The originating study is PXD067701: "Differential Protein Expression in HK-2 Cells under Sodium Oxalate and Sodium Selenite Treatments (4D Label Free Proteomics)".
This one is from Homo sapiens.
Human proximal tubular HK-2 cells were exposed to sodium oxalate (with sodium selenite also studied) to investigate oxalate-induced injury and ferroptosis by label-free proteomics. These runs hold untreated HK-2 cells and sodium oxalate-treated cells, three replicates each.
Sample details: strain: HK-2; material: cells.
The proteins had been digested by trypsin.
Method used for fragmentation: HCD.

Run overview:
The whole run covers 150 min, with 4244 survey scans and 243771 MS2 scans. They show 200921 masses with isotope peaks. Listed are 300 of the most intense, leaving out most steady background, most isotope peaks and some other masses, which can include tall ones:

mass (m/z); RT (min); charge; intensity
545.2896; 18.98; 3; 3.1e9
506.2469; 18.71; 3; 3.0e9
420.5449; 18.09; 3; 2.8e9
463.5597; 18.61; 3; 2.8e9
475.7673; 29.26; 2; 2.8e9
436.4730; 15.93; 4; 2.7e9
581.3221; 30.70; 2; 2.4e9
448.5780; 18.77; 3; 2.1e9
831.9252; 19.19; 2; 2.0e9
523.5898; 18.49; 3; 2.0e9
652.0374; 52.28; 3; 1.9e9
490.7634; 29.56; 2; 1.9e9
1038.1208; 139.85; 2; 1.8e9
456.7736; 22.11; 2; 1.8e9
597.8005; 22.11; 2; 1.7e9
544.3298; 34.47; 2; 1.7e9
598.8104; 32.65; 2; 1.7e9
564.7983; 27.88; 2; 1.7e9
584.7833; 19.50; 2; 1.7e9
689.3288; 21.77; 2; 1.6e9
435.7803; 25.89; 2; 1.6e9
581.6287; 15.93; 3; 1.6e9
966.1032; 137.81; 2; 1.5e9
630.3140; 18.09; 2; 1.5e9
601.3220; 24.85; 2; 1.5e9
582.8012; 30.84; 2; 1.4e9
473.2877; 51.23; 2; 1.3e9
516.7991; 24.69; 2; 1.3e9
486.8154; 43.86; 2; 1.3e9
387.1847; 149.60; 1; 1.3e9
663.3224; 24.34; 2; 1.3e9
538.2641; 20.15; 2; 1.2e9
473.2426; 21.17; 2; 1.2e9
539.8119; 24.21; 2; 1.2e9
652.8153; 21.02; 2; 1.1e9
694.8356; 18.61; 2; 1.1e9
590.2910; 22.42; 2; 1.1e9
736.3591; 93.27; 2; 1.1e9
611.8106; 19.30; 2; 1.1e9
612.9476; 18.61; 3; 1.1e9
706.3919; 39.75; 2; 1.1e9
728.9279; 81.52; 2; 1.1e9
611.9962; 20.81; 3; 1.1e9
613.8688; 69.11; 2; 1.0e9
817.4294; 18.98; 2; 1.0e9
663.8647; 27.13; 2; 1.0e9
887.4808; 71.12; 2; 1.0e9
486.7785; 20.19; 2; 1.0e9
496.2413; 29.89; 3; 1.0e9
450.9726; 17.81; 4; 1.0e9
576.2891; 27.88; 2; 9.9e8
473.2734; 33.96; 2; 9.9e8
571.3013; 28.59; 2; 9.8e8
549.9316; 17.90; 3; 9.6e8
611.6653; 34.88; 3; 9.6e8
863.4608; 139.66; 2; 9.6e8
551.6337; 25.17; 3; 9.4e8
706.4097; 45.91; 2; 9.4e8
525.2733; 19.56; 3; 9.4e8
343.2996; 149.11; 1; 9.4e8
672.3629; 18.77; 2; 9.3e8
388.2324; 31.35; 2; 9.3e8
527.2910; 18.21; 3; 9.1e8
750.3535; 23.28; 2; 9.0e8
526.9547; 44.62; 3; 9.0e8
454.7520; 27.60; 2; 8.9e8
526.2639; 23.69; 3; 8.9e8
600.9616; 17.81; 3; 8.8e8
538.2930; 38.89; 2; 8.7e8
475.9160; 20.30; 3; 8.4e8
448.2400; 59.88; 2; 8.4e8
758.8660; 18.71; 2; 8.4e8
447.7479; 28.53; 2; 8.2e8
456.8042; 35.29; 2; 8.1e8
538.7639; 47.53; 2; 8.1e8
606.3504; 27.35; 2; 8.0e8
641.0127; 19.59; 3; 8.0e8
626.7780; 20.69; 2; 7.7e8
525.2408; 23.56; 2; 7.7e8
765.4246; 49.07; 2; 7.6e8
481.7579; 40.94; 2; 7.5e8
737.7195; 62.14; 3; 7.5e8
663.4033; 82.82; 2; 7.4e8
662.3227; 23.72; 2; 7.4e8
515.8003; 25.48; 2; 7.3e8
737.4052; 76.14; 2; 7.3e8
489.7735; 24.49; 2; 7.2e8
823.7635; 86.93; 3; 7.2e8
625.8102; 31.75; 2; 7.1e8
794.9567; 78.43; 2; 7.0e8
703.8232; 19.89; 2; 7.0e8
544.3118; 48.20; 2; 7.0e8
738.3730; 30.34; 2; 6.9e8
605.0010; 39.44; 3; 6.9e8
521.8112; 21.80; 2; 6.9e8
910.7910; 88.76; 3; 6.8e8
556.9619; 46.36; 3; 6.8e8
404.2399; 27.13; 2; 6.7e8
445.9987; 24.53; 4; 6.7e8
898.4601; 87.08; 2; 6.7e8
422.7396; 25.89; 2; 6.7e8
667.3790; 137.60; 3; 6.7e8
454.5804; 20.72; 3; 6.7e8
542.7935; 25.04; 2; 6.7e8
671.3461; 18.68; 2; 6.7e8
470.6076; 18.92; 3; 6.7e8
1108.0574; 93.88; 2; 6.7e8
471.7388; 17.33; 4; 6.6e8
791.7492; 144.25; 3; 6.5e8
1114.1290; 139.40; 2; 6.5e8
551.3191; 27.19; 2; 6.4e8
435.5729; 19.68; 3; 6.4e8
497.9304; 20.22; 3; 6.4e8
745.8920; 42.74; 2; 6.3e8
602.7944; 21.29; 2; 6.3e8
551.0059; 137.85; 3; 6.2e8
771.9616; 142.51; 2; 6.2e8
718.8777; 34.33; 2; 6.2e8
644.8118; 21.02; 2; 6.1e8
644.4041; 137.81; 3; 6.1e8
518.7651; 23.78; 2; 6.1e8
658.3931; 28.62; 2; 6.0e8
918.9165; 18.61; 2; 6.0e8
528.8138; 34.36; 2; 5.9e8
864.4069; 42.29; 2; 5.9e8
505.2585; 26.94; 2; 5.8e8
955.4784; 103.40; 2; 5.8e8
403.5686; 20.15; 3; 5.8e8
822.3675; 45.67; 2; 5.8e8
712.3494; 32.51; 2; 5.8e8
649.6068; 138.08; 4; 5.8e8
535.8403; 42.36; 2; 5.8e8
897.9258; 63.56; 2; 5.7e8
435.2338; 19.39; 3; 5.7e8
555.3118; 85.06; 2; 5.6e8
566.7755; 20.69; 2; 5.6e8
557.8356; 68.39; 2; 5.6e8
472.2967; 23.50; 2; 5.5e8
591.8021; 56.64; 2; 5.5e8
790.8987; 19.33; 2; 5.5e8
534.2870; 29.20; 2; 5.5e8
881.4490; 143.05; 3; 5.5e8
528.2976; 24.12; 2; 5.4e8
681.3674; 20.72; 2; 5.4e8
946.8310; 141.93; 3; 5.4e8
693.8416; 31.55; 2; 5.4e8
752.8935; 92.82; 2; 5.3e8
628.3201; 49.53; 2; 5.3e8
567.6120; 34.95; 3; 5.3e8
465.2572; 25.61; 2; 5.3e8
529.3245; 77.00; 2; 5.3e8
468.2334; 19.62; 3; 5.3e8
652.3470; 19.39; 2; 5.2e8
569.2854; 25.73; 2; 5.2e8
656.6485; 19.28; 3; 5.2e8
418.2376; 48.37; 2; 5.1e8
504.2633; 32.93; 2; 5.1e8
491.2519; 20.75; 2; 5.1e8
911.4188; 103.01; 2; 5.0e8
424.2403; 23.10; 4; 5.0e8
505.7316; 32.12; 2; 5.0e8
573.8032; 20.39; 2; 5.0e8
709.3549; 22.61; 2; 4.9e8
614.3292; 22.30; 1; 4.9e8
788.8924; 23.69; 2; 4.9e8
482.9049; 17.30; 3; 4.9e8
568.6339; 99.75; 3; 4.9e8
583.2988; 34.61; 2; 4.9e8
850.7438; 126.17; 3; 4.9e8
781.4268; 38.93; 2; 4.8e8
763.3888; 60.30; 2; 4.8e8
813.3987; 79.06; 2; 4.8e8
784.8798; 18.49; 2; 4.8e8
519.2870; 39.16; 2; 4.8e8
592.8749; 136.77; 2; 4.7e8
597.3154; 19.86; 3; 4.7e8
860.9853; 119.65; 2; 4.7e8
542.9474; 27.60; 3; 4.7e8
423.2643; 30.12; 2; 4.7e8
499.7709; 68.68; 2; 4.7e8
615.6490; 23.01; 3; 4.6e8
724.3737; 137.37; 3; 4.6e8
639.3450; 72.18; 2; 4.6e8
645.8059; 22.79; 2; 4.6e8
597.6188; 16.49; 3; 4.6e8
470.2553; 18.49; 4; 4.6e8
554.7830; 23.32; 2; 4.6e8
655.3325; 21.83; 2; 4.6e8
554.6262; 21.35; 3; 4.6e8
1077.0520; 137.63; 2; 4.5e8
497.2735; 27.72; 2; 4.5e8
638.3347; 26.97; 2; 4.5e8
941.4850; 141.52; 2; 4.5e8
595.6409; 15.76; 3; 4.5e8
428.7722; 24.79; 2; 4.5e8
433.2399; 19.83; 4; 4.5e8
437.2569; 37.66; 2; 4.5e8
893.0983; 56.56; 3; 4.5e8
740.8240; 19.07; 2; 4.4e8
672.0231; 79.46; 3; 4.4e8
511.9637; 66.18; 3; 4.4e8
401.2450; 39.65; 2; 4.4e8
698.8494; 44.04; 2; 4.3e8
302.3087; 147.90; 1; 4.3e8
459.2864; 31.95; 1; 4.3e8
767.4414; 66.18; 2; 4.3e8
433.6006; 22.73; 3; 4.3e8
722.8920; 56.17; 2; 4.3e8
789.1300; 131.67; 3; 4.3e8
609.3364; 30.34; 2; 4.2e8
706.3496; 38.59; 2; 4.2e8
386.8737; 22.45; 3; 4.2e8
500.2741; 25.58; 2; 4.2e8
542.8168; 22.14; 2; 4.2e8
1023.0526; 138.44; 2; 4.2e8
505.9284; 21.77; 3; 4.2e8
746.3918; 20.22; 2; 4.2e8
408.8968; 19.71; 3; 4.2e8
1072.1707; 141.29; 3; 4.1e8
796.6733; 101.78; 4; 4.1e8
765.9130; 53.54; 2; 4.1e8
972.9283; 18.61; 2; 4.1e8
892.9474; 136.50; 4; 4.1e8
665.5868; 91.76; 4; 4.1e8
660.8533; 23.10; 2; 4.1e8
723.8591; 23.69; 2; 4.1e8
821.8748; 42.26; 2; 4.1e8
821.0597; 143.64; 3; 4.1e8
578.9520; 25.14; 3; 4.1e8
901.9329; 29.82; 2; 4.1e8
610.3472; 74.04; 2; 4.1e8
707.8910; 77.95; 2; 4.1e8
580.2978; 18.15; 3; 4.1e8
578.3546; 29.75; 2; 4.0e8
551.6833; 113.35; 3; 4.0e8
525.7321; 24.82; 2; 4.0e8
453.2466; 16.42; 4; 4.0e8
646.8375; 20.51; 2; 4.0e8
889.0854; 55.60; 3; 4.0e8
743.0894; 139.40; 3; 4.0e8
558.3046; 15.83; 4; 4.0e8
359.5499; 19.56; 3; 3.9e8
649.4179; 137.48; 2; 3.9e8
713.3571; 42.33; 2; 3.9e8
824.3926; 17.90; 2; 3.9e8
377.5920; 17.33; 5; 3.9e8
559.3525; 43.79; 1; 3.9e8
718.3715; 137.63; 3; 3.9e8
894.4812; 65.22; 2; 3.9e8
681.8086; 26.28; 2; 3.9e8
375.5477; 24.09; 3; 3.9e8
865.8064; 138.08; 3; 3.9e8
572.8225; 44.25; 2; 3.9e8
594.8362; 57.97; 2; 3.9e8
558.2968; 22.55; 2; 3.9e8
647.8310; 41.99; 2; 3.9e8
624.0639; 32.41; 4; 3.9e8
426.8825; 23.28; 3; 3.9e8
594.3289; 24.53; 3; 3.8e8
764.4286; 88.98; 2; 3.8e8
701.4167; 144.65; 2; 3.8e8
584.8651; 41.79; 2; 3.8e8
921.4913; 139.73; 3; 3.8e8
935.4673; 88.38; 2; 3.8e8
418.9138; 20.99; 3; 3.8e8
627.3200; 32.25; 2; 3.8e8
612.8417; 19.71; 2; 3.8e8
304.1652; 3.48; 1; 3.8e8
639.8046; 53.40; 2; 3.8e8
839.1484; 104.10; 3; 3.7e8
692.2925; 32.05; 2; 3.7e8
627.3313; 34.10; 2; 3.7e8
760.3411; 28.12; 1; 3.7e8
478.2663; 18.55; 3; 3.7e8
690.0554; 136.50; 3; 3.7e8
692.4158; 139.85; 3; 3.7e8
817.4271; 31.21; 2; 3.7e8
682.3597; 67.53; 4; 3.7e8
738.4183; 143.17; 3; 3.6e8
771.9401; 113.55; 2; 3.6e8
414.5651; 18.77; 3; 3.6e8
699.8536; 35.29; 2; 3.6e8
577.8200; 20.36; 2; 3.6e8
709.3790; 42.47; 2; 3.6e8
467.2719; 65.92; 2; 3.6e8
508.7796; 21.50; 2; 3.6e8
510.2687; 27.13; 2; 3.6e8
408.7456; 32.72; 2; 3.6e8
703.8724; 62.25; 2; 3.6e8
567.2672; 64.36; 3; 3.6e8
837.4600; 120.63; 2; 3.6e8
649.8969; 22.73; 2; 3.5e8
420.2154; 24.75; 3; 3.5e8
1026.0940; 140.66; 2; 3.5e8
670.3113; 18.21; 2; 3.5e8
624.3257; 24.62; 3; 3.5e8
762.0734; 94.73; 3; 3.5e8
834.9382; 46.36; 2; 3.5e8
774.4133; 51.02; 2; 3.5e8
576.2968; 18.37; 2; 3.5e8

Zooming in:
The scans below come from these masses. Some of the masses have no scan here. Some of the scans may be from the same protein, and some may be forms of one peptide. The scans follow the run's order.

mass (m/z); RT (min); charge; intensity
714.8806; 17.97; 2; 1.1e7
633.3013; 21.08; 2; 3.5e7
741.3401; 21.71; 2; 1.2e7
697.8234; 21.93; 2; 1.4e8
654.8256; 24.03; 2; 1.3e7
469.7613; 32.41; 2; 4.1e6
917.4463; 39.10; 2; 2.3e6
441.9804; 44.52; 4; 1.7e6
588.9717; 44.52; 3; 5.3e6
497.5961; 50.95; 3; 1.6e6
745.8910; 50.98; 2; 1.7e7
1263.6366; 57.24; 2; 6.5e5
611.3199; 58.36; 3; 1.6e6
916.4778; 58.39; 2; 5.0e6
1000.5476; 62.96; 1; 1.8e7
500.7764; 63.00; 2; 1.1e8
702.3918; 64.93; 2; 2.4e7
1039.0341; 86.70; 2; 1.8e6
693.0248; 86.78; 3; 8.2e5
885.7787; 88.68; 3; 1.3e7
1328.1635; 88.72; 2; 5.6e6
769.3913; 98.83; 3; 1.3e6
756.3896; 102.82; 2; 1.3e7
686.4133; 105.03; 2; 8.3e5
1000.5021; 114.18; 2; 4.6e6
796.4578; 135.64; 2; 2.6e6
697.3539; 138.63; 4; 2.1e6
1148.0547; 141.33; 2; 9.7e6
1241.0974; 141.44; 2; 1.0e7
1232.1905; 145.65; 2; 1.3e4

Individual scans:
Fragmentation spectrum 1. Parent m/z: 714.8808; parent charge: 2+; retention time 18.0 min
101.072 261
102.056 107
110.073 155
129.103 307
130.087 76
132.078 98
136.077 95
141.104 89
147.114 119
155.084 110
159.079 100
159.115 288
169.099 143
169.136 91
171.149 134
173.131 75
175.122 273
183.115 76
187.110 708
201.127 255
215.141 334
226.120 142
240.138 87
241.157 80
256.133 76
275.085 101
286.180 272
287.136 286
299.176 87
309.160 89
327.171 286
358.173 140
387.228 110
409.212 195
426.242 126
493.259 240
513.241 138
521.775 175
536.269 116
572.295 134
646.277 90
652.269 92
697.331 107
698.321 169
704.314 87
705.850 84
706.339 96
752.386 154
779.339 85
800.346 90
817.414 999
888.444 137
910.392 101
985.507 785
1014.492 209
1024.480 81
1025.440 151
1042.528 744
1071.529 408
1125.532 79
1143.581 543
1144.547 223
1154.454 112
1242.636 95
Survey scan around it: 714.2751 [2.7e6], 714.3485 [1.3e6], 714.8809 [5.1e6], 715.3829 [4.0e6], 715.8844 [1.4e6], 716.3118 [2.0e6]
ID: SVVTGPAPSQEAGTK
Match probability: 0.99
Other contenders: none close
Source protein: Protein-glutamine gamma-glutamyltransferase 2 (TGM2, P21980)
Labelled peaks: 101.072: imm Q, 102.056: imm E, 129.103: y1-H2O+, 130.087: y1-NH3+, 147.114: y1+, 155.084: internal-GP, 159.079: internal-TG, 159.115: a2+, 169.099: b2-H2O+, 173.131: internal-VT-CO, 183.115: internal-VT-H2O, 187.110: b2+, 201.127: internal-VT, 226.120: internal-GPA, 256.133: internal-TGP, 286.180: b3+, 327.171: internal-TGPA, 387.228: b4+, 409.212: y8++, 426.242: b5-H2O+, 493.259: y10++, 521.775: y11++, 572.295: y12++, 817.414: y8+, 888.444: y9+, 985.507: y10+, 1042.528: y11+, 1143.581: y12+, 1242.636: y13+

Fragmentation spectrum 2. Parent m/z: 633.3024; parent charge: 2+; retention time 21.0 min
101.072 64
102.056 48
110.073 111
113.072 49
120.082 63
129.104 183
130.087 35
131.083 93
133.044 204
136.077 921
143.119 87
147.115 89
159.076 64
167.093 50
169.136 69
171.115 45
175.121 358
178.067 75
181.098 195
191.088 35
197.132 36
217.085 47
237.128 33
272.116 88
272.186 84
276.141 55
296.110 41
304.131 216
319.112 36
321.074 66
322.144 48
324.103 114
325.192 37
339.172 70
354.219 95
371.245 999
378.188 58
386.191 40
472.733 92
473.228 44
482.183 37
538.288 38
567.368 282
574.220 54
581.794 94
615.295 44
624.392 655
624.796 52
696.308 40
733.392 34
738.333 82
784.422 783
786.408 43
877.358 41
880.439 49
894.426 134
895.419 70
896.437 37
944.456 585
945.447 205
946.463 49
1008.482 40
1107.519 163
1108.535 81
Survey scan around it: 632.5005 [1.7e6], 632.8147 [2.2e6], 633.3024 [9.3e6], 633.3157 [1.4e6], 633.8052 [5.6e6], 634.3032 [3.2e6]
ID: GTYC[Carbamidomethyl]C[Carbamidomethyl]GPVPVR
Match probability: 0.99
Other contenders: none close
Source protein: Protein-glutamine gamma-glutamyltransferase 2 (TGM2, P21980)
Labelled peaks: 131.083: a2+, 133.044: imm C(cam), 136.077: imm Y, 159.076: b2+, 169.136: internal-PV-CO, 175.121: y1+, 197.132: internal-PV, 296.110: internal-YC[Carbamidomethyl]-CO, 304.131: b3-H2O+, 321.074: internal-C[Carbamidomethyl]C[Carbamidomethyl], 322.144: b3+, 324.103: internal-YC[Carbamidomethyl], 354.219: y3-NH3+, 371.245: y3+, 472.733: y8++, 482.183: b4+, 567.368: y5+, 624.392: y6+, 784.422: y7+, 944.456: y8+, 1107.519: y9+

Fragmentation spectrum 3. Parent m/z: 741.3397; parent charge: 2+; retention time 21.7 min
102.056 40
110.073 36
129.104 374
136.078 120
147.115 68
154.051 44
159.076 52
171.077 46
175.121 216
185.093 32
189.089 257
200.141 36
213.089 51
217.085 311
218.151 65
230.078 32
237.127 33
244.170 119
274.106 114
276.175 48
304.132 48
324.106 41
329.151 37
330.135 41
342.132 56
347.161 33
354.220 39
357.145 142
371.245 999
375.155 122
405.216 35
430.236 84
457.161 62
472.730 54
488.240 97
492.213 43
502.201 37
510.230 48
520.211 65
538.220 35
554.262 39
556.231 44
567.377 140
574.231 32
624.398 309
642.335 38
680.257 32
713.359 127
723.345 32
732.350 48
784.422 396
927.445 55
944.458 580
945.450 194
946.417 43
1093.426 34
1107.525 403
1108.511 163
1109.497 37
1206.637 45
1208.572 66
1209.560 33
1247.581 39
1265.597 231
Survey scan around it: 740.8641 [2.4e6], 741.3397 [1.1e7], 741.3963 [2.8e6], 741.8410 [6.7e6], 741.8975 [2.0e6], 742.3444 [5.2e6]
Relative to scan 2, this peptide measures about 216.07 Da heavier. Shared peaks include that scan's y1+, y3+, y6+, y7+, y8+, y8++ and y9+. Moved by the same mass: that scan's b2+ to 375.155 (b4+ here), b3+ to 538.220 (b5+ here).
ID: SEGTYC[Carbamidomethyl]C[Carbamidomethyl]GPVPVR
Match probability: 0.99
Other contenders: none close
Source protein: Protein-glutamine gamma-glutamyltransferase 2 (TGM2, P21980)
Labelled peaks: 102.056: imm E, 136.078: imm Y, 159.076: internal-GT, 175.121: y1+, 189.089: a2+, 217.085: b2+, 274.106: b3+, 324.106: internal-YC[Carbamidomethyl], 347.161: a4+, 354.220: y3-NH3+, 357.145: b4-H2O+, 371.245: y3+, 375.155: b4+, 472.730: y8++, 520.211: b5-H2O+, 538.220: b5+, 554.262: y9++, 624.398: y6+, 784.422: y7+, 944.458: y8+, 1093.426: b10-H2O+, 1107.525: y9+, 1208.572: y10+, 1247.581: y11-H2O+, 1265.597: y11+

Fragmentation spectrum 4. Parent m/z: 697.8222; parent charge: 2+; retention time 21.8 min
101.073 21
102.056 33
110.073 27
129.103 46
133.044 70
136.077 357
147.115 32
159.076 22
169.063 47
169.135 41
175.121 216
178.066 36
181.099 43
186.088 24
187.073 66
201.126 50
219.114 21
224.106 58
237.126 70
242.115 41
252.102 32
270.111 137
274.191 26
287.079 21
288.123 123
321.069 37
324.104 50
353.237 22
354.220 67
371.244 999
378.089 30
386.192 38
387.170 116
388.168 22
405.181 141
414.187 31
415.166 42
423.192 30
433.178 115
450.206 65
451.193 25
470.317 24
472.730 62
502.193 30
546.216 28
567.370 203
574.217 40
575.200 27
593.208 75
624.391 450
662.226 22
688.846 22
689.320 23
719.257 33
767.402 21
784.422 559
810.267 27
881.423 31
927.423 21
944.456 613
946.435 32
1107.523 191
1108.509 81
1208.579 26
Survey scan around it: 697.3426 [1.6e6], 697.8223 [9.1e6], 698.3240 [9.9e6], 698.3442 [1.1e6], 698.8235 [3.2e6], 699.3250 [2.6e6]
Compared with scan 3, this peptide measures about 87.04 Da lighter. Shared peaks include scan 3's y1+, y3+, y6+, y7+, y8+, y8++, y9+ and y10+. Moved by the same mass: that scan's b3+ to 187.073 (b2+ here), b4+ to 288.123 (b3+ here), b5+ to 451.193 (b4+ here).
ID: EGTYC[Carbamidomethyl]C[Carbamidomethyl]GPVPVR
Match probability: 0.99
Other contenders: none close
Source protein: Protein-glutamine gamma-glutamyltransferase 2 (TGM2, P21980)
Labelled peaks: 102.056: a1+, 133.044: imm C(cam), 136.077: imm Y, 159.076: a2+, 169.063: b2-H2O+, 175.121: y1+, 187.073: b2+, 270.111: b3-H2O+, 274.191: y2+, 288.123: b3+, 324.104: internal-YC[Carbamidomethyl], 354.220: y3-NH3+, 371.244: y3+, 414.187: internal-C[Carbamidomethyl]GPV, 423.192: a4+, 433.178: b4-H2O+, 451.193: b4+, 470.317: y4+, 472.730: y8++, 567.370: y5+, 593.208: b5-H2O+, 624.391: y6+, 767.402: y7-NH3+, 784.422: y7+, 810.267: b7-H2O+, 927.423: y8-NH3+, 944.456: y8+, 1107.523: y9+, 1208.579: y10+

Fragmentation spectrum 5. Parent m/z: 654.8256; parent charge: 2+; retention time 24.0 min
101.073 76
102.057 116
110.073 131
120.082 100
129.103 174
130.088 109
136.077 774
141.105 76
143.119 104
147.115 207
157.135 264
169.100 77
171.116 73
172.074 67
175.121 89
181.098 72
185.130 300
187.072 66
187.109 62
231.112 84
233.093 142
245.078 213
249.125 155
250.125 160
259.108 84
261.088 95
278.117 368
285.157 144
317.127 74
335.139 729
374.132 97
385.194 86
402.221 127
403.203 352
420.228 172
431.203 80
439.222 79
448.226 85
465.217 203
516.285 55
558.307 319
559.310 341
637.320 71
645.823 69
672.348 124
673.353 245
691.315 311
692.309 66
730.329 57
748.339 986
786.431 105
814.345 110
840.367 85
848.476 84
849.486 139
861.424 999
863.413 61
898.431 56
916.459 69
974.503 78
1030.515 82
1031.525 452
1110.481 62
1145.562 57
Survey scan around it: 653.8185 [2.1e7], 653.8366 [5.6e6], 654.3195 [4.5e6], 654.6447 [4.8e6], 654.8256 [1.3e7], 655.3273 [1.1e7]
ID: YNGILGPEC[Carbamidomethyl]GTK
Match probability: 0.99
Other contenders: none close
Source protein: Protein-glutamine gamma-glutamyltransferase 2 (TGM2, P21980)
Labelled peaks: 102.057: imm E, 129.103: y1-H2O+, 130.088: y1-NH3+, 136.077: imm Y, 143.119: internal-GI-CO, 147.115: y1+, 171.116: internal-GI, 172.074: internal-NG, 250.125: a2+, 261.088: b2-NH3+, 278.117: b2+, 285.157: internal-NGI, 317.127: b3-H2O+, 335.139: b3+, 420.228: a4+, 431.203: b4-NH3+, 448.226: b4+, 465.217: y4+, 645.823: prec-H2O++, 691.315: y6+, 730.329: y7-H2O+, 748.339: y7+, 861.424: y8+, 974.503: y9+, 1031.525: y10+, 1145.562: y11+

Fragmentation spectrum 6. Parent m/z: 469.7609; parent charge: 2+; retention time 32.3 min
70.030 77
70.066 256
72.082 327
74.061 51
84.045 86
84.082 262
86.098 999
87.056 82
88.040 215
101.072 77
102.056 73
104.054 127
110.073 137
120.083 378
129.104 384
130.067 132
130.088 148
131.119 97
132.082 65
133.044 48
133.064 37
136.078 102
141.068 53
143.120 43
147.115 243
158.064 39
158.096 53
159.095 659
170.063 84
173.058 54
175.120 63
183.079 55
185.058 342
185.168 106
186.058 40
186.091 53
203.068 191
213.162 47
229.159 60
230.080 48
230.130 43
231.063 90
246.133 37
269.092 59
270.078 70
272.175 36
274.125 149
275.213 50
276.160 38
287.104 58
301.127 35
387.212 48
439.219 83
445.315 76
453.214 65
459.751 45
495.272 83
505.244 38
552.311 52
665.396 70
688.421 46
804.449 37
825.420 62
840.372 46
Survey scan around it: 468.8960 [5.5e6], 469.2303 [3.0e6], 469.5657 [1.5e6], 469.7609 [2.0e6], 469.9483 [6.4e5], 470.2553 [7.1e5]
ID: LC[Carbamidomethyl]ILYEK
Match probability: 0.90
Other contenders: none close
Source protein: Protein-glutamine gamma-glutamyltransferase 2 (TGM2, P21980)
Labelled peaks: 84.045: imm E-H2O, 84.082: imm K-NH3, 86.098: imm L/I, 102.056: imm E, 129.104: y1-H2O+, 130.088: y1-NH3+, 133.044: imm C(cam), 136.078: imm Y, 147.115: y1+, 246.133: a2+, 274.125: b2+, 276.160: y2+, 387.212: b3+, 552.311: y4+, 665.396: y5+

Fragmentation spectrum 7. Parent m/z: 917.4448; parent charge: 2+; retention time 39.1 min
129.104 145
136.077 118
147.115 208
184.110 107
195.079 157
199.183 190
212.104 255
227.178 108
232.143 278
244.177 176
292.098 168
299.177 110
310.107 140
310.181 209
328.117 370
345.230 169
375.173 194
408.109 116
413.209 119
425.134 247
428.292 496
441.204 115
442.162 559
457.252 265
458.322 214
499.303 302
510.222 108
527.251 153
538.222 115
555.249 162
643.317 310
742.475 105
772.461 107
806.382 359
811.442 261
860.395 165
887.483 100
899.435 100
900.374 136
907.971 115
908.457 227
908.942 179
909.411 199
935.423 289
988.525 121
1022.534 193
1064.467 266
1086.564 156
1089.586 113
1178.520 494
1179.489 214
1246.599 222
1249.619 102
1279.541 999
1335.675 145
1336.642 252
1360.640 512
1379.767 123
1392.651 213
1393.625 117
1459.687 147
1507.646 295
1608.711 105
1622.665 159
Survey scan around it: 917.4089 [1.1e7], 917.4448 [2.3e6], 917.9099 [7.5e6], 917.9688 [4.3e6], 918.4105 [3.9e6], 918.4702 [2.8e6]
ID: VSGMVNC[Carbamidomethyl]NDDQGVLLGR
Match probability: 0.90
Other contenders: none close
Source protein: Protein-glutamine gamma-glutamyltransferase 2 (TGM2, P21980)
Labelled peaks: 232.143: y2+, 345.230: y3+, 375.173: b4+, 1086.564: y10+, 1246.599: y11+, 1360.640: y12+

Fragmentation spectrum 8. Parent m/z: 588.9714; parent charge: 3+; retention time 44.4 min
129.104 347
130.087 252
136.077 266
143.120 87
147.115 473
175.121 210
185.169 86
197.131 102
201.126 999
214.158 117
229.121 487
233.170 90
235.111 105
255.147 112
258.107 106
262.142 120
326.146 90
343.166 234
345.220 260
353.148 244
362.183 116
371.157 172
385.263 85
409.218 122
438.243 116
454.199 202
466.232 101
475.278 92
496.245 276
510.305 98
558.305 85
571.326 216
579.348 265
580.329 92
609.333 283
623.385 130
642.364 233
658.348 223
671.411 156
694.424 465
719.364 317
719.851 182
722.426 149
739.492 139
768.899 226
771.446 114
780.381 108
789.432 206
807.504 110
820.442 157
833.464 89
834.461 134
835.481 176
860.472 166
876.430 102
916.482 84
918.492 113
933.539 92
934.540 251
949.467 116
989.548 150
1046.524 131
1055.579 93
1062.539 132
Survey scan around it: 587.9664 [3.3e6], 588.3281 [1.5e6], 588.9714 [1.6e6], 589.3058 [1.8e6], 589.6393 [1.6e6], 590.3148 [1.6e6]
ID: DLVGMGHHFLPSEPTK
Match probability: 0.90
Other contenders: none close
Source protein: Polyhomeotic-like protein 2 (PHC2, Q8IXK0)
Labelled peaks: 129.104: y1-H2O+, 130.087: y1-NH3+, 147.115: y1+, 201.126: a2+, 229.121: b2+, 345.220: y3+, 658.348: y6+, 719.364: y13++, 768.899: y14++, 771.446: y7+, 1055.579: y9+

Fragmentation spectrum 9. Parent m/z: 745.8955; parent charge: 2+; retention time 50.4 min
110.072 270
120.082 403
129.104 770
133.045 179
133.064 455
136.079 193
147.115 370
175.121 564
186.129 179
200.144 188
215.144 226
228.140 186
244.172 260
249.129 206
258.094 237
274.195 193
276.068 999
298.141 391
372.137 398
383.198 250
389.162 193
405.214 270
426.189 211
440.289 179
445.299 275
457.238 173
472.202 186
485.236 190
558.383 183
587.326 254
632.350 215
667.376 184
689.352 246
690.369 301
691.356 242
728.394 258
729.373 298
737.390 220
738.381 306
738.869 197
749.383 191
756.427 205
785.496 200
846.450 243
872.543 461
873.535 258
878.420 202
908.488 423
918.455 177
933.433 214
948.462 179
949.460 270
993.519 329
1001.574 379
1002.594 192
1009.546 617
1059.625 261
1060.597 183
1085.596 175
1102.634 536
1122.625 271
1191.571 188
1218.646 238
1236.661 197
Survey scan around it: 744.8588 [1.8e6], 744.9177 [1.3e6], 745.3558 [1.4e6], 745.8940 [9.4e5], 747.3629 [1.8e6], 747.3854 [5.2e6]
ID: DC[Carbamidomethyl]LTESNLIK[Carbamyl]VR
Match probability: 0.90
Other contenders: none close
Source protein: Protein-glutamine gamma-glutamyltransferase 2 (TGM2, P21980)
Labelled peaks: 133.045: imm C(cam), 175.121: y1+, 274.195: y2+, 276.068: b2+, 445.299: y3+, 558.383: y4+, 737.390: prec-NH3++, 785.496: y6+, 872.543: y7+, 1001.574: y8+, 1085.596: y9-NH3+, 1102.634: y9+

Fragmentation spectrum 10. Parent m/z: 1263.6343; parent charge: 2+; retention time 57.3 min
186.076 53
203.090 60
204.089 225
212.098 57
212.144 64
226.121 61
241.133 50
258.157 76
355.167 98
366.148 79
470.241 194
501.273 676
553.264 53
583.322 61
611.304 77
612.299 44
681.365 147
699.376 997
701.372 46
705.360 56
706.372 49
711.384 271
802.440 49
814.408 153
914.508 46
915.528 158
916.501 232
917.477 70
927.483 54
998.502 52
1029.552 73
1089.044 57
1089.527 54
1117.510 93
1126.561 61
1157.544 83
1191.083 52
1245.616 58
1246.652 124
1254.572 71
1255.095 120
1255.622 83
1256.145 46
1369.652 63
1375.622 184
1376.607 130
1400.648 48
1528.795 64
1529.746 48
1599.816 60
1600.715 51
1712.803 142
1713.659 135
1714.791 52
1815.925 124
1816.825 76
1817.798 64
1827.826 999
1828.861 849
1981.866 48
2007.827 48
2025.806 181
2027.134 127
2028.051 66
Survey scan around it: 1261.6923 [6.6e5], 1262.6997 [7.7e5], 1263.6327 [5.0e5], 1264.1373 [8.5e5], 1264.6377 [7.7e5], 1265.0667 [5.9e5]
ID: TRPDLQPGYEGWQALDPTPQEK
Match probability: 0.99
Other contenders: none close
Source protein: Protein-glutamine gamma-glutamyltransferase 2 (TGM2, P21980)
Labelled peaks: 241.133: b2-NH3+, 258.157: b2+, 470.241: b4+, 501.273: y4+, 553.264: internal-PTPQE, 583.322: b5+, 681.365: y6-H2O+, 699.376: y6+, 711.384: b6+, 814.408: y7+, 927.483: y8+, 998.502: y9+, 1117.510: b20-NH3++, 1126.561: y10+, 1157.544: b10+, 1255.095: prec-NH3++, 1369.652: y12+, 1400.648: b12+

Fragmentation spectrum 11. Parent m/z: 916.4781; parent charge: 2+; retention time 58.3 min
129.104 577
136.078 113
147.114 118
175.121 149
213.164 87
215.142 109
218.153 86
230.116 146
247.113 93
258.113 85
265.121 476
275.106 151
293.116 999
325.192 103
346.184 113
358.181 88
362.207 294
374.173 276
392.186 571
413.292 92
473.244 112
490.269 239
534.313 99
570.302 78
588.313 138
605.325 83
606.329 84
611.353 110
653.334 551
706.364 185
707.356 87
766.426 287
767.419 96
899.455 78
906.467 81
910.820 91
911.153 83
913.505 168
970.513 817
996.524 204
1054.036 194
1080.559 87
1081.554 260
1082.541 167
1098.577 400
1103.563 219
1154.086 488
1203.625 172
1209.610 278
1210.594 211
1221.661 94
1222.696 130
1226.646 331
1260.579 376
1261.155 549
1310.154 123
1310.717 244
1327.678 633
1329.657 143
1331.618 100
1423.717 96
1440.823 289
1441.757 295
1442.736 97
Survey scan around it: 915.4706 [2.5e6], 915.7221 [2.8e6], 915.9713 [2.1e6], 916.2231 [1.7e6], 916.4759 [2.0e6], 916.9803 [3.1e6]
ID: EYVLTQQGFIYQGSAK
Match probability: 0.99
Other contenders: none close
Source protein: Protein-glutamine gamma-glutamyltransferase 2 (TGM2, P21980)
Labelled peaks: 129.104: y1-H2O+, 136.078: imm Y, 147.114: y1+, 213.164: internal-VL, 215.142: internal-LT, 218.153: y2+, 230.116: internal-TQ, 265.121: a2+, 275.106: b2-H2O+, 293.116: b2+, 362.207: y4+, 374.173: b3-H2O+, 392.186: b3+, 473.244: y5-NH3+, 490.269: y5+, 588.313: b5-H2O+, 606.329: b5+, 653.334: y6+, 766.426: y7+, 970.513: y9+, 1080.559: y10-H2O+, 1081.554: y10-NH3+, 1098.577: y10+, 1209.610: y11-NH3+, 1226.646: y11+, 1327.678: y12+

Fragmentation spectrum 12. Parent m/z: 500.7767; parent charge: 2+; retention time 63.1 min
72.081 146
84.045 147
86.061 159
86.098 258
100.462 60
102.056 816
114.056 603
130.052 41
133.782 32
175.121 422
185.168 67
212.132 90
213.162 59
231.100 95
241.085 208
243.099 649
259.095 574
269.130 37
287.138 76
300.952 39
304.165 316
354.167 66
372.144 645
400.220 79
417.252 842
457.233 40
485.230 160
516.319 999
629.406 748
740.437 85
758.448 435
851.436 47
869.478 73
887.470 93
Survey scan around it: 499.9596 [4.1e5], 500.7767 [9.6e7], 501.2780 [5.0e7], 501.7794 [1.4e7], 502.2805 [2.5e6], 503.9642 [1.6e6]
ID: [Acetyl]-AEELVLER
Match probability: 0.99
Other contenders: none close
Source protein: Protein-glutamine gamma-glutamyltransferase 2 (TGM2, P21980)
Labelled peaks: 72.081: imm V, 84.045: imm E-H2O, 86.061: a1+, 86.098: imm L/I, 102.056: imm E, 114.056: b1+, 175.121: y1+, 185.168: internal-LV-CO, 213.162: internal-LV, 231.100: internal-EE-CO, 241.085: internal-EE-H2O, 243.099: b2+, 259.095: internal-EE, 287.138: y2-NH3+, 304.165: y2+, 372.144: b3+, 400.220: y3-NH3+, 417.252: y3+, 457.233: a4+, 485.230: b4+, 516.319: y4+, 629.406: y5+, 740.437: y6-H2O+, 758.448: y6+, 869.478: y7-H2O+

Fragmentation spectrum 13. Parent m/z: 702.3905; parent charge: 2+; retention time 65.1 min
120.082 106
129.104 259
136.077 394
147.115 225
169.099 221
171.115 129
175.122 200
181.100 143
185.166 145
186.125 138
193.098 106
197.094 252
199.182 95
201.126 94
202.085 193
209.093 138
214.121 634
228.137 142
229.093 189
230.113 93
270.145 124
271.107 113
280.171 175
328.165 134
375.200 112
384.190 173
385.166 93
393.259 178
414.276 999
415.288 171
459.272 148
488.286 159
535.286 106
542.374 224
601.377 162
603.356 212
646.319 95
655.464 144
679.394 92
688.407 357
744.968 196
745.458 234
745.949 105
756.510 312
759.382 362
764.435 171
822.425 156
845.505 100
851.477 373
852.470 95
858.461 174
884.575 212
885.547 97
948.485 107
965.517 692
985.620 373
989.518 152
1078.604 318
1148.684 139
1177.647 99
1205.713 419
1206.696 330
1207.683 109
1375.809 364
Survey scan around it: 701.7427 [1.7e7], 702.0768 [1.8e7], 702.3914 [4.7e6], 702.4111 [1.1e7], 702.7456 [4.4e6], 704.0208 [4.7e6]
ID: EPVINSYLLAER
Match probability: 0.99
Other contenders: none close
Source protein: Protein-glutamine gamma-glutamyltransferase 2 (TGM2, P21980)
Labelled peaks: 136.077: imm Y, 175.122: y1+, 209.093: b2-H2O+, 375.200: y3+, 488.286: y4+, 535.286: b5-H2O+, 601.377: y5+, 764.435: y6+, 851.477: y7+, 948.485: y8-NH3+, 965.517: y8+, 1078.604: y9+, 1177.647: y10+

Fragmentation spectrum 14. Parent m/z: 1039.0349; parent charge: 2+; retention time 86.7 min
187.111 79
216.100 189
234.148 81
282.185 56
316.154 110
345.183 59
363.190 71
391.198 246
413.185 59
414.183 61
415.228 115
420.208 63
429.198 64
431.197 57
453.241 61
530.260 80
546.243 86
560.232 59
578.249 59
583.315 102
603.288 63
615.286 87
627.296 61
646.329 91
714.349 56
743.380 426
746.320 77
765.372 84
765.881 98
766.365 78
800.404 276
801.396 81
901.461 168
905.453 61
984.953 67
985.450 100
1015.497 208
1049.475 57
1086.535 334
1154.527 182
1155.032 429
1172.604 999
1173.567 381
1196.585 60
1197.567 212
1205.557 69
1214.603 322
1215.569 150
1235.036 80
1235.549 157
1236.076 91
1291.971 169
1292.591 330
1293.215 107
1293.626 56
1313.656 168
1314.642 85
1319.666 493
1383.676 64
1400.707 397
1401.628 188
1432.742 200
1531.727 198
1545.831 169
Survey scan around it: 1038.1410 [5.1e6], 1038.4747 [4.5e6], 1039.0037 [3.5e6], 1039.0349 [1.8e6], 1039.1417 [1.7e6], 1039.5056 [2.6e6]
ID: GQC[Carbamidomethyl]SVLLFPGQGSQVVGMGR
Match probability: 0.70
Other contenders: none close
Source protein: Malonyl-CoA-acyl carrier protein transacylase, mitochondrial (MCAT, Q8IVS2), if the peptide is right
Labelled peaks: 363.190: y3+, 420.208: y4+, 627.296: b6-H2O+, 905.453: b8+, 1172.604: y12+, 1313.656: b13-H2O+, 1314.642: b13-NH3+, 1319.666: y13+, 1432.742: y14+, 1545.831: y15+

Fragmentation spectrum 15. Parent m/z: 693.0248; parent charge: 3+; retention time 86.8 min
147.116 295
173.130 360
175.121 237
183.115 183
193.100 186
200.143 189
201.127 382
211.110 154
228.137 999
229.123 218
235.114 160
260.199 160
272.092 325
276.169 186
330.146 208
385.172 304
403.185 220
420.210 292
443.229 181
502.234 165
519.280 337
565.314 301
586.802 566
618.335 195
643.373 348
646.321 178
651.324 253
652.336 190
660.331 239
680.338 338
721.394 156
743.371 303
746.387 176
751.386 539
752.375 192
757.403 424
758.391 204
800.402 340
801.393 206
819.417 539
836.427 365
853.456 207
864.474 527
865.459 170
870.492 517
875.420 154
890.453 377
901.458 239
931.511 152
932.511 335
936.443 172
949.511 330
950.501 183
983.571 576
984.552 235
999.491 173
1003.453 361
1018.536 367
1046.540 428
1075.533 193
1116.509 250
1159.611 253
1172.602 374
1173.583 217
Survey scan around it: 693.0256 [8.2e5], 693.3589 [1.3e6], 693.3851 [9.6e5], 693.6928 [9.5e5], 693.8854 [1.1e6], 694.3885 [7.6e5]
ID: GQC[Carbamidomethyl]SVLLFPGQGSQVVGMGR
Match probability: 0.90
Other contenders: none close
Source protein: Malonyl-CoA-acyl carrier protein transacylase, mitochondrial (MCAT, Q8IVS2)
Labelled peaks: 175.121: y1+, 403.185: y4-NH3+, 420.210: y4+, 519.280: y5+, 586.802: y12++, 618.335: y6+, 651.324: y13-H2O++, 660.331: y13++, 746.387: y7+, 758.391: b7+, 890.453: y9+, 1018.536: y10+, 1075.533: y11+, 1172.602: y12+

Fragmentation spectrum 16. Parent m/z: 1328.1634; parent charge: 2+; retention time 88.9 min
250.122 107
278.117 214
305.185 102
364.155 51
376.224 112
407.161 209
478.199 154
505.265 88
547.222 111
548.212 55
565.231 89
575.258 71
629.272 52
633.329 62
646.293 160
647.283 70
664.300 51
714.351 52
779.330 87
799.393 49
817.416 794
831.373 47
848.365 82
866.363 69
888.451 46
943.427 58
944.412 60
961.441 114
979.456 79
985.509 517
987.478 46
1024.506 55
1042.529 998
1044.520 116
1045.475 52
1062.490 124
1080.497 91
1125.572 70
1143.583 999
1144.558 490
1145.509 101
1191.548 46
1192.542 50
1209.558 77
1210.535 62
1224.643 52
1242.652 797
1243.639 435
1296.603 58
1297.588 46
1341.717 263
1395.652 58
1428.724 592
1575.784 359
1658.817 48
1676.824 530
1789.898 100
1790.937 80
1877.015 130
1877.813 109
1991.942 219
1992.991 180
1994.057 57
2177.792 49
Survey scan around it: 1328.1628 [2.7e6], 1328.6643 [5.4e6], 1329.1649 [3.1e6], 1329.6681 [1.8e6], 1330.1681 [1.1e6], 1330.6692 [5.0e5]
Compared with scan 1, this peptide measures about 1226.57 Da heavier. Shared peaks include scan 1's y8+, y9+, y10+, y11+, y12+ and y13+.
ID: NYEASVDSLTFSVVTGPAPSQEAGTK
Match probability: 0.99
Other contenders: none close
Source protein: Protein-glutamine gamma-glutamyltransferase 2 (TGM2, P21980)
Labelled peaks: 250.122: a2+, 278.117: b2+, 305.185: y3+, 364.155: internal-YEA, 376.224: y4+, 407.161: b3+, 478.199: b4+, 505.265: y5+, 547.222: b5-H2O+, 548.212: b5-NH3+, 565.231: b5+, 633.329: y6+, 646.293: b6-H2O+, 647.283: b6-NH3+, 664.300: b6+, 779.330: b7+, 817.416: y8+, 866.363: b8+, 888.451: y9+, 961.441: b9-H2O+, 979.456: b9+, 985.509: y10+, 1024.506: y11-H2O+, 1042.529: y11+, 1062.490: b10-H2O+, 1080.497: b10+, 1125.572: y12-H2O+, 1143.583: y12+, 1209.558: b11-H2O+, 1210.535: b11-NH3+, 1224.643: y13-H2O+, 1242.652: y13+, 1296.603: b12-H2O+, 1297.588: b12-NH3+, 1341.717: y14+, 1395.652: b13-H2O+

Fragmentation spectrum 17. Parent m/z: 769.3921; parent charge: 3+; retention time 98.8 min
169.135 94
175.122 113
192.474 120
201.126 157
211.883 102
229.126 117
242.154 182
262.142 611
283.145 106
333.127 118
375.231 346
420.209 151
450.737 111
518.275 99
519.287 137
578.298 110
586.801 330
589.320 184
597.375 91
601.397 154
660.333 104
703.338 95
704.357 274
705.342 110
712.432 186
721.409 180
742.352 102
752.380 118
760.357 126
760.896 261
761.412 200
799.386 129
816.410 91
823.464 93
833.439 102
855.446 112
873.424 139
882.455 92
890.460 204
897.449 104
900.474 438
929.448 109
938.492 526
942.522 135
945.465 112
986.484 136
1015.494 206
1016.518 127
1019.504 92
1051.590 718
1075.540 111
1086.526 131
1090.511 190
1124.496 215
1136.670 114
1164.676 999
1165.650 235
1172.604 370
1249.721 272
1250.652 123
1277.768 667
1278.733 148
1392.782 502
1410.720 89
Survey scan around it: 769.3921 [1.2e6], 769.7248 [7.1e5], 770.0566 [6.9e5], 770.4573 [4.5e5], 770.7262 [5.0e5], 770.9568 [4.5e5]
ID: MPGQC[Carbamidomethyl]SVLLFPGQGSQVVGMGR with an M+1 precursor
Match probability: 0.90
Other contenders: none close
Source protein: Malonyl-CoA-acyl carrier protein transacylase, mitochondrial (MCAT, Q8IVS2)
Labelled peaks: 175.122: y1+, 420.209: y4+, 578.298: y12-NH3++, 586.801: y12++, 660.333: y13++, 816.410: y8-NH3+, 833.439: y8+, 873.424: y9-NH3+, 890.460: y9+, 986.484: b9+, 1075.540: y11+, 1172.604: y12+

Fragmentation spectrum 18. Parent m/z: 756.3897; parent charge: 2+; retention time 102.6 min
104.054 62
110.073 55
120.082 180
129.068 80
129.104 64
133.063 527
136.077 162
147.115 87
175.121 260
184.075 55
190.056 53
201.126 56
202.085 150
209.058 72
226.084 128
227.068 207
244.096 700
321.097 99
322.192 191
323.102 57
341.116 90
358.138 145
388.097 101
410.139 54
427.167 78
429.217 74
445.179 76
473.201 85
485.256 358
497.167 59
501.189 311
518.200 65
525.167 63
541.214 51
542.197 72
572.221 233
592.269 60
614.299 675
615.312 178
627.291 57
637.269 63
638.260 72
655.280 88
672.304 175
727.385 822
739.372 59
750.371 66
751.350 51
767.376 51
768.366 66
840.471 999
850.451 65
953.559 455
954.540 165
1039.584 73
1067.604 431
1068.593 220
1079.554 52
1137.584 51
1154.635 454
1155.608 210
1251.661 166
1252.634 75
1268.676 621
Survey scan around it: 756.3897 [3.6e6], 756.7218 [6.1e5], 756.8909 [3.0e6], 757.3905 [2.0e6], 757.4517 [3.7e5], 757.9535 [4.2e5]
ID: DQNSNLLIEYFR
Match probability: 0.99
Other contenders: none close
Source protein: Protein-glutamine gamma-glutamyltransferase 2 (TGM2, P21980)
Labelled peaks: 120.082: imm F, 136.077: imm Y, 175.121: y1+, 184.075: internal-NS-H2O, 202.085: internal-NS, 226.084: b2-H2O+, 227.068: b2-NH3+, 244.096: b2+, 322.192: y2+, 341.116: b3-NH3+, 358.138: b3+, 427.167: b4-H2O+, 429.217: internal-NSNL, 485.256: y3+, 614.299: y4+, 655.280: b6-NH3+, 672.304: b6+, 727.385: y5+, 767.376: b7-H2O+, 768.366: b7-NH3+, 840.471: y6+, 953.559: y7+, 1067.604: y8+, 1154.635: y9+, 1251.661: y10-NH3+, 1268.676: y10+

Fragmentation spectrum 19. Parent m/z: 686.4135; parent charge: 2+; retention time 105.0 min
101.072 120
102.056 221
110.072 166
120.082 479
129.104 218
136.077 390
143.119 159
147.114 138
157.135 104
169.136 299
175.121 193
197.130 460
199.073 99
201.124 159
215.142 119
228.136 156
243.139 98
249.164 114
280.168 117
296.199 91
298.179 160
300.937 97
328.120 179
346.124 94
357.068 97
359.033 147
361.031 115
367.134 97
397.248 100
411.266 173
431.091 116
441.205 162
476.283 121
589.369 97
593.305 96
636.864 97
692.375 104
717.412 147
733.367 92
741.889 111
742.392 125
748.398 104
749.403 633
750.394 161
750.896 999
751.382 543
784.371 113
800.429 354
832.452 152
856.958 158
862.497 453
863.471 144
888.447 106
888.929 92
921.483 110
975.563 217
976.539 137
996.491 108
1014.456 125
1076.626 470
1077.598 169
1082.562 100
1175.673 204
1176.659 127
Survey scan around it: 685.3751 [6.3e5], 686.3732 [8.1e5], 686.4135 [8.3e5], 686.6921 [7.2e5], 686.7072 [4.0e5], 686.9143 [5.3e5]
ID: VPVTLIGEAVFAR
Match probability: 0.99
Other contenders: none close
Source protein: 6-phosphogluconate dehydrogenase, decarboxylating (PGD, P52209)
Labelled peaks: 102.056: imm E, 120.082: imm F, 169.136: a2+, 175.121: y1+, 197.130: b2+, 280.168: internal-PVT-H2O, 296.199: b3+, 298.179: internal-PVT, 397.248: b4+, 411.266: internal-PVTL, 636.864: y12++, 692.375: y6+, 749.403: y7+, 862.497: b9-H2O+, 975.563: y9+, 1076.626: y10+, 1175.673: y11+

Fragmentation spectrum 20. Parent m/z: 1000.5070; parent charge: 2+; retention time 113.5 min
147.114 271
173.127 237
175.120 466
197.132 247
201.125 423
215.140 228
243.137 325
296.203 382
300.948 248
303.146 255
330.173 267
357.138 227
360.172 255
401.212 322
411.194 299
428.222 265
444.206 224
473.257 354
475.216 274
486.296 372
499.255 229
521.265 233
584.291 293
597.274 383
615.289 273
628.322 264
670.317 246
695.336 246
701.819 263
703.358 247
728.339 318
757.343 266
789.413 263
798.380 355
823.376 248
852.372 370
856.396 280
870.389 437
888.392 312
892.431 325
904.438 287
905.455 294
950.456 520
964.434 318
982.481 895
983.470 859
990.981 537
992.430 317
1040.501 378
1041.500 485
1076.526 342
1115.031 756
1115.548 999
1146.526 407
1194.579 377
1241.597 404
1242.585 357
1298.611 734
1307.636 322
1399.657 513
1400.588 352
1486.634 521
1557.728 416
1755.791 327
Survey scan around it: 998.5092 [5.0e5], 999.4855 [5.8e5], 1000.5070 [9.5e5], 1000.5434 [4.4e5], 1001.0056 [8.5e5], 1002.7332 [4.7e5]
ID: LSLEASTGYQGSSFVLGHF
Match probability: 0.99
Other contenders: none close
Source protein: Protein-glutamine gamma-glutamyltransferase 2 (TGM2, P21980)
Labelled peaks: 173.127: a2+, 201.125: b2+, 303.146: y2+, 360.172: y3+, 473.257: y4+, 904.438: b9-H2O+, 950.456: y9+, 1194.579: b12+, 1241.597: y11+, 1298.611: y12+, 1399.657: y13+, 1557.728: y15+

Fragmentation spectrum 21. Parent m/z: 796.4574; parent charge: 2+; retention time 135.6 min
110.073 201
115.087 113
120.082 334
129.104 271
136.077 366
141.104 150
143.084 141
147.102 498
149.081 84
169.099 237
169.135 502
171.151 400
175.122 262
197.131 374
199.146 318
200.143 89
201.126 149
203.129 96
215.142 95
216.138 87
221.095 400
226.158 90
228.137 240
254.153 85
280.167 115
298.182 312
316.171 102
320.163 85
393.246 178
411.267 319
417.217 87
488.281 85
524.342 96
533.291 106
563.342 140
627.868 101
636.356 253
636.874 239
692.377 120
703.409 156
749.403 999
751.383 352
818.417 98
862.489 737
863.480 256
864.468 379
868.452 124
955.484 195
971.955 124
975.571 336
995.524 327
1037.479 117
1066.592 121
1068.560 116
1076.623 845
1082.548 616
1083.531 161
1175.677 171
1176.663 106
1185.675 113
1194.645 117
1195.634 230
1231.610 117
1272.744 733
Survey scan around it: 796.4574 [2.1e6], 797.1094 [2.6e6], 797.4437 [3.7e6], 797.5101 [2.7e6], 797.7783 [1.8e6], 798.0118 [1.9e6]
Compared with scan 19, this peptide measures about 220.09 Da heavier. Recurring here: that scan's y1+, y6+, y7+, y9+, y10+, y11+ and y12++. Moved by the same mass: that scan's b2+ to 417.217 (b4+ here).
ID: YGVPVTLIGEAVFAR
Match probability: 0.99
Other contenders: none close
Source protein: 6-phosphogluconate dehydrogenase, decarboxylating (PGD, P52209)
Labelled peaks: 120.082: imm F, 136.077: imm Y, 175.122: y1+, 221.095: b2+, 254.153: internal-GVP, 320.163: b3+, 411.267: internal-PVTL, 417.217: b4+, 488.281: y9++, 563.342: y5+, 627.868: y12-H2O++, 636.874: y12++, 692.377: y6+, 749.403: y7+, 862.489: y8+, 975.571: y9+, 1076.623: y10+, 1175.677: y11+, 1272.744: y12+

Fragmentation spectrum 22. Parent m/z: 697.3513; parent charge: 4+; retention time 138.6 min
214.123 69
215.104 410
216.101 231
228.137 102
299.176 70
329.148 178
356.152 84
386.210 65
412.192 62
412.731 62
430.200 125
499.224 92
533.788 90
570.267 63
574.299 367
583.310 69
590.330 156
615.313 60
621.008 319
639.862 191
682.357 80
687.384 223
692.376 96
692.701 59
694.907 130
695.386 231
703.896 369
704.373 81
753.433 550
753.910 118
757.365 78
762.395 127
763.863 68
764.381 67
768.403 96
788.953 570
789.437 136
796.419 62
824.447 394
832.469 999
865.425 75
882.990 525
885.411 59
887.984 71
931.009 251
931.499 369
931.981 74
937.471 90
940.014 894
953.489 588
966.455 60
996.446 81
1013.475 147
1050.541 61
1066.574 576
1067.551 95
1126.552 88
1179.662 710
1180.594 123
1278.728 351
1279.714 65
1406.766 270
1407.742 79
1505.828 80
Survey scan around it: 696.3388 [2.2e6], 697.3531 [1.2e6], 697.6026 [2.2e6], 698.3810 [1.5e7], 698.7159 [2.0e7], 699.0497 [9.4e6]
ID: APFVFAEVNADVVDWIQQDDGSVHK
Match probability: 0.60
Other contenders: none close
Source protein: Protein-glutamine gamma-glutamyltransferase 2 (TGM2, P21980), if the peptide is right
Labelled peaks: 757.365: y7+, 762.395: b7+, 763.863: y13++, 885.411: y8+, 996.446: y9-NH3+, 1013.475: y9+, 1126.552: y10+

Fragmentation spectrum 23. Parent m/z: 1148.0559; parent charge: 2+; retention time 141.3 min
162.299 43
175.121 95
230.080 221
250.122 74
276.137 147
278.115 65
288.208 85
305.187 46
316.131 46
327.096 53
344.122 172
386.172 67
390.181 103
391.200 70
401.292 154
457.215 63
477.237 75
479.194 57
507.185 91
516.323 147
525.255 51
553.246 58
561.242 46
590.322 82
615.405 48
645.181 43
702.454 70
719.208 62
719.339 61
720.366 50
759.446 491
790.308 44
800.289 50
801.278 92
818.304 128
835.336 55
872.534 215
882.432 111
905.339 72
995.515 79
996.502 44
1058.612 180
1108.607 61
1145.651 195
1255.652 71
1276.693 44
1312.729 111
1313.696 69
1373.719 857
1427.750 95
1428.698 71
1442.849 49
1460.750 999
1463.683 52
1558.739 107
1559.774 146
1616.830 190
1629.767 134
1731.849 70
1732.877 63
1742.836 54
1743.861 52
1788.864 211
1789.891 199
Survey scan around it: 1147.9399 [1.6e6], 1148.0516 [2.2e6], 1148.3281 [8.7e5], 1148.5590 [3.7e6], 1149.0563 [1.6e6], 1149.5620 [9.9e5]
ID: DNNYGDGVSPMSWIGSVDILR
Match probability: 0.99
Other contenders: none close
Source protein: Protein-glutamine gamma-glutamyltransferase 2 (TGM2, P21980)
Labelled peaks: 175.121: y1+, 230.080: b2+, 250.122: internal-NY-CO, 278.115: internal-NY, 288.208: y2+, 316.131: a3+, 327.096: b3-NH3+, 344.122: b3+, 401.292: y3+, 479.194: a4+, 507.185: b4+, 516.323: y4+, 759.446: y7+, 818.304: b8-NH3+, 835.336: b8+, 872.534: y8+, 905.339: b9-NH3+, 1058.612: y9+, 1145.651: y10+, 1276.693: y11+, 1373.719: y12+, 1460.750: y13+, 1616.830: y15+, 1731.849: y16+, 1788.864: y17+

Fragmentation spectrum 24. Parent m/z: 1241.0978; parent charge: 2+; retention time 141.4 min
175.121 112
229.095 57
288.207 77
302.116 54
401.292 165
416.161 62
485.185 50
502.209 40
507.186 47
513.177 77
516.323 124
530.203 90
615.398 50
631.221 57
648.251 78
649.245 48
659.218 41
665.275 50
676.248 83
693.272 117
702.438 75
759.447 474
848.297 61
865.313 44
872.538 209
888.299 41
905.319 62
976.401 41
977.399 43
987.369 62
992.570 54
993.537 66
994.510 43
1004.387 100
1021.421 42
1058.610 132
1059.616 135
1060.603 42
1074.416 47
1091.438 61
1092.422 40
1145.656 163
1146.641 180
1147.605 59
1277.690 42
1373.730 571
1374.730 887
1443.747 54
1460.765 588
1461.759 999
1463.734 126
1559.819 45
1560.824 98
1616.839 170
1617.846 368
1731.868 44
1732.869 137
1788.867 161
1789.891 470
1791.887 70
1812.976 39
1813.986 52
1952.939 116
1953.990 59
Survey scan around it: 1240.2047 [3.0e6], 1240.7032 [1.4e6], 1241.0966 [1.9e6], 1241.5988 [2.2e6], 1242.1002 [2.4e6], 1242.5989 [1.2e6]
Against scan 23, this peptide measures about 186.08 Da heavier. The peaks in common include scan 23's y8+, y9+, y10+, y12+, y13+, y15+, y16+ and y17+. Moved by the same mass: that scan's b2+ to 416.161 (b3+ here), b3+ to 530.203 (b4+ here), b4+ to 693.272 (b5+ here), b8+ to 1021.421 (b9+ here).
ID: WDNNYGDGVSPMSWIGSVDILR
Match probability: 0.99
Other contenders: none close
Source protein: Protein-glutamine gamma-glutamyltransferase 2 (TGM2, P21980)
Labelled peaks: 175.121: y1+, 288.207: y2+, 302.116: b2+, 401.292: y3+, 416.161: b3+, 502.209: a4+, 507.186: internal-DNNY, 513.177: b4-NH3+, 516.323: y4+, 530.203: b4+, 615.398: y5+, 665.275: a5+, 676.248: b5-NH3+, 693.272: b5+, 759.447: y7+, 848.297: b7-NH3+, 865.313: b7+, 872.538: y8+, 905.319: b8-NH3+, 1004.387: b9-NH3+, 1021.421: b9+, 1058.610: y9+, 1059.616: y9+ 13C, 1145.656: y10+, 1373.730: y12+, 1374.730: y12+ 13C, 1443.747: y13-NH3+, 1460.765: y13+, 1461.759: y13+ 13C, 1559.819: y14+, 1616.839: y15+, 1731.868: y16+, 1788.867: y17+

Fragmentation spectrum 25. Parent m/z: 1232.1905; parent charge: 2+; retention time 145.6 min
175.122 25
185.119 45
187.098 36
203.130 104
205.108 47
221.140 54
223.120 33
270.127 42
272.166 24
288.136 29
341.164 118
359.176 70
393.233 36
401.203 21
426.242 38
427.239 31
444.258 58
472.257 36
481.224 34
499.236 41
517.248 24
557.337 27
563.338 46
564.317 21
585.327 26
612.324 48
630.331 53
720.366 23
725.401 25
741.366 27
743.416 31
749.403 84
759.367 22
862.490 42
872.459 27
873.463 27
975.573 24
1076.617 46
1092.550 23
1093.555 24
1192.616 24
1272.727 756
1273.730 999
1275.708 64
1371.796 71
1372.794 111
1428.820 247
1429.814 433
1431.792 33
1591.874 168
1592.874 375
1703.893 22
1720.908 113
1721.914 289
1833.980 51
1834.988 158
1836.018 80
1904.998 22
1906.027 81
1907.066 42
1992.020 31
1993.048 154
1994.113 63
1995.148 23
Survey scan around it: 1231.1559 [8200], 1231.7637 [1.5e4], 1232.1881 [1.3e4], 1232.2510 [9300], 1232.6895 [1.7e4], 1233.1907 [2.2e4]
Relative to scan 21, this peptide measures about 871.47 Da heavier. Recurring here: that scan's y1+, y5+, y7+, y8+, y9+, y10+ and y12+. Moved by the same mass: that scan's b2+ to 1092.550 (b10+ here).
ID: WTAISALEYGVPVTLIGEAVFAR
Match probability: 0.99
Other contenders: none close
Source protein: 6-phosphogluconate dehydrogenase, decarboxylating (PGD, P52209)
Labelled peaks: 175.122: y1+, 270.127: b2-H2O+, 288.136: b2+, 341.164: b3-H2O+, 359.176: b3+, 393.233: y3+, 472.257: b4+, 563.338: y5+, 612.324: b6-H2O+, 630.331: b6+, 725.401: b7-H2O+, 743.416: b7+, 749.403: y7+, 862.490: y8+, 872.459: b8+, 873.463: b8+ 13C, 975.573: y9+, 1076.617: y10+, 1092.550: b10+, 1093.555: b10+ 13C, 1272.727: y12+, 1273.730: y12+ 13C, 1371.796: y13+, 1372.794: y13+ 13C, 1428.820: y14+, 1591.874: y15+, 1703.893: y16-NH3+, 1720.908: y16+, 1833.980: y17+

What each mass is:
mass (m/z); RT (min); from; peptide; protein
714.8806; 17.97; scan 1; SVVTGPAPSQEAGTK; TGM2
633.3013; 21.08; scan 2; GTYC[Carbamidomethyl]C[Carbamidomethyl]GPVPVR; TGM2
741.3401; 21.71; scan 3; SEGTYC[Carbamidomethyl]C[Carbamidomethyl]GPVPVR; TGM2
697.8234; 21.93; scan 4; EGTYC[Carbamidomethyl]C[Carbamidomethyl]GPVPVR; TGM2
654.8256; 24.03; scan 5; YNGILGPEC[Carbamidomethyl]GTK; TGM2
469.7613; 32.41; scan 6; LC[Carbamidomethyl]ILYEK; TGM2
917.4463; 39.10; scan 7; VSGMVNC[Carbamidomethyl]NDDQGVLLGR; TGM2
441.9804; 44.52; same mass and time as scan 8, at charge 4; DLVGMGHHFLPSEPTK; PHC2
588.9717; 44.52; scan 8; DLVGMGHHFLPSEPTK; PHC2
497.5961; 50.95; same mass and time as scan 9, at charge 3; DC[Carbamidomethyl]LTESNLIK[Carbamyl]VR; TGM2
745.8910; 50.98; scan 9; DC[Carbamidomethyl]LTESNLIK[Carbamyl]VR; TGM2
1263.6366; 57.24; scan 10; TRPDLQPGYEGWQALDPTPQEK; TGM2
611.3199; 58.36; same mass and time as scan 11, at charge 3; EYVLTQQGFIYQGSAK; TGM2
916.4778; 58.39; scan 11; EYVLTQQGFIYQGSAK; TGM2
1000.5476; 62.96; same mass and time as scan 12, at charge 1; [Acetyl]-AEELVLER; TGM2
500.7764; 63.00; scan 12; [Acetyl]-AEELVLER; TGM2
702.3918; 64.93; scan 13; EPVINSYLLAER; TGM2
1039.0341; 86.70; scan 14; GQC[Carbamidomethyl]SVLLFPGQGSQVVGMGR (uncertain); MCAT, if the peptide is right
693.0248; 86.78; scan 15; GQC[Carbamidomethyl]SVLLFPGQGSQVVGMGR; MCAT
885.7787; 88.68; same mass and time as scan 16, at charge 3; NYEASVDSLTFSVVTGPAPSQEAGTK; TGM2
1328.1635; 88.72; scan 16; NYEASVDSLTFSVVTGPAPSQEAGTK; TGM2
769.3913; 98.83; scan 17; MPGQC[Carbamidomethyl]SVLLFPGQGSQVVGMGR with an M+1 precursor; MCAT
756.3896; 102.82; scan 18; DQNSNLLIEYFR; TGM2
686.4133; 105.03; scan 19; VPVTLIGEAVFAR; PGD
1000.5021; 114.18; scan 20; LSLEASTGYQGSSFVLGHF; TGM2
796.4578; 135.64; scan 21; YGVPVTLIGEAVFAR; PGD
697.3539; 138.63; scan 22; APFVFAEVNADVVDWIQQDDGSVHK (uncertain); TGM2, if the peptide is right
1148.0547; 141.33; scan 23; DNNYGDGVSPMSWIGSVDILR; TGM2
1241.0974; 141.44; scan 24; WDNNYGDGVSPMSWIGSVDILR; TGM2
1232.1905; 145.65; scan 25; WTAISALEYGVPVTLIGEAVFAR; PGD

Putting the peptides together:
- Scans 1, 2, 3, 4, 5, 6, 7, 9, 10, 11, 12, 13, 16, 18, 20, 23 and 24: 17 peptides of Protein-glutamine gamma-glutamyltransferase 2 (TGM2, P21980). These scans cover residues 2-9, 49-74, 117-135, 158-173, 224-262, 306-317, 343-377, 516-527, 544-550, 553-564 and 569-580 of its 687 residues. Scan 22 may belong here too.
- Scans 15 and 17: 2 peptides of Malonyl-CoA-acyl carrier protein transacylase, mitochondrial (MCAT, Q8IVS2). These scans cover residues 58-79 of its 390 residues. Scan 14 may belong here too.
- Scans 19, 21 and 25: 3 peptides of 6-phosphogluconate dehydrogenase, decarboxylating (PGD, P52209). These scans cover residues 266-288 of its 483 residues.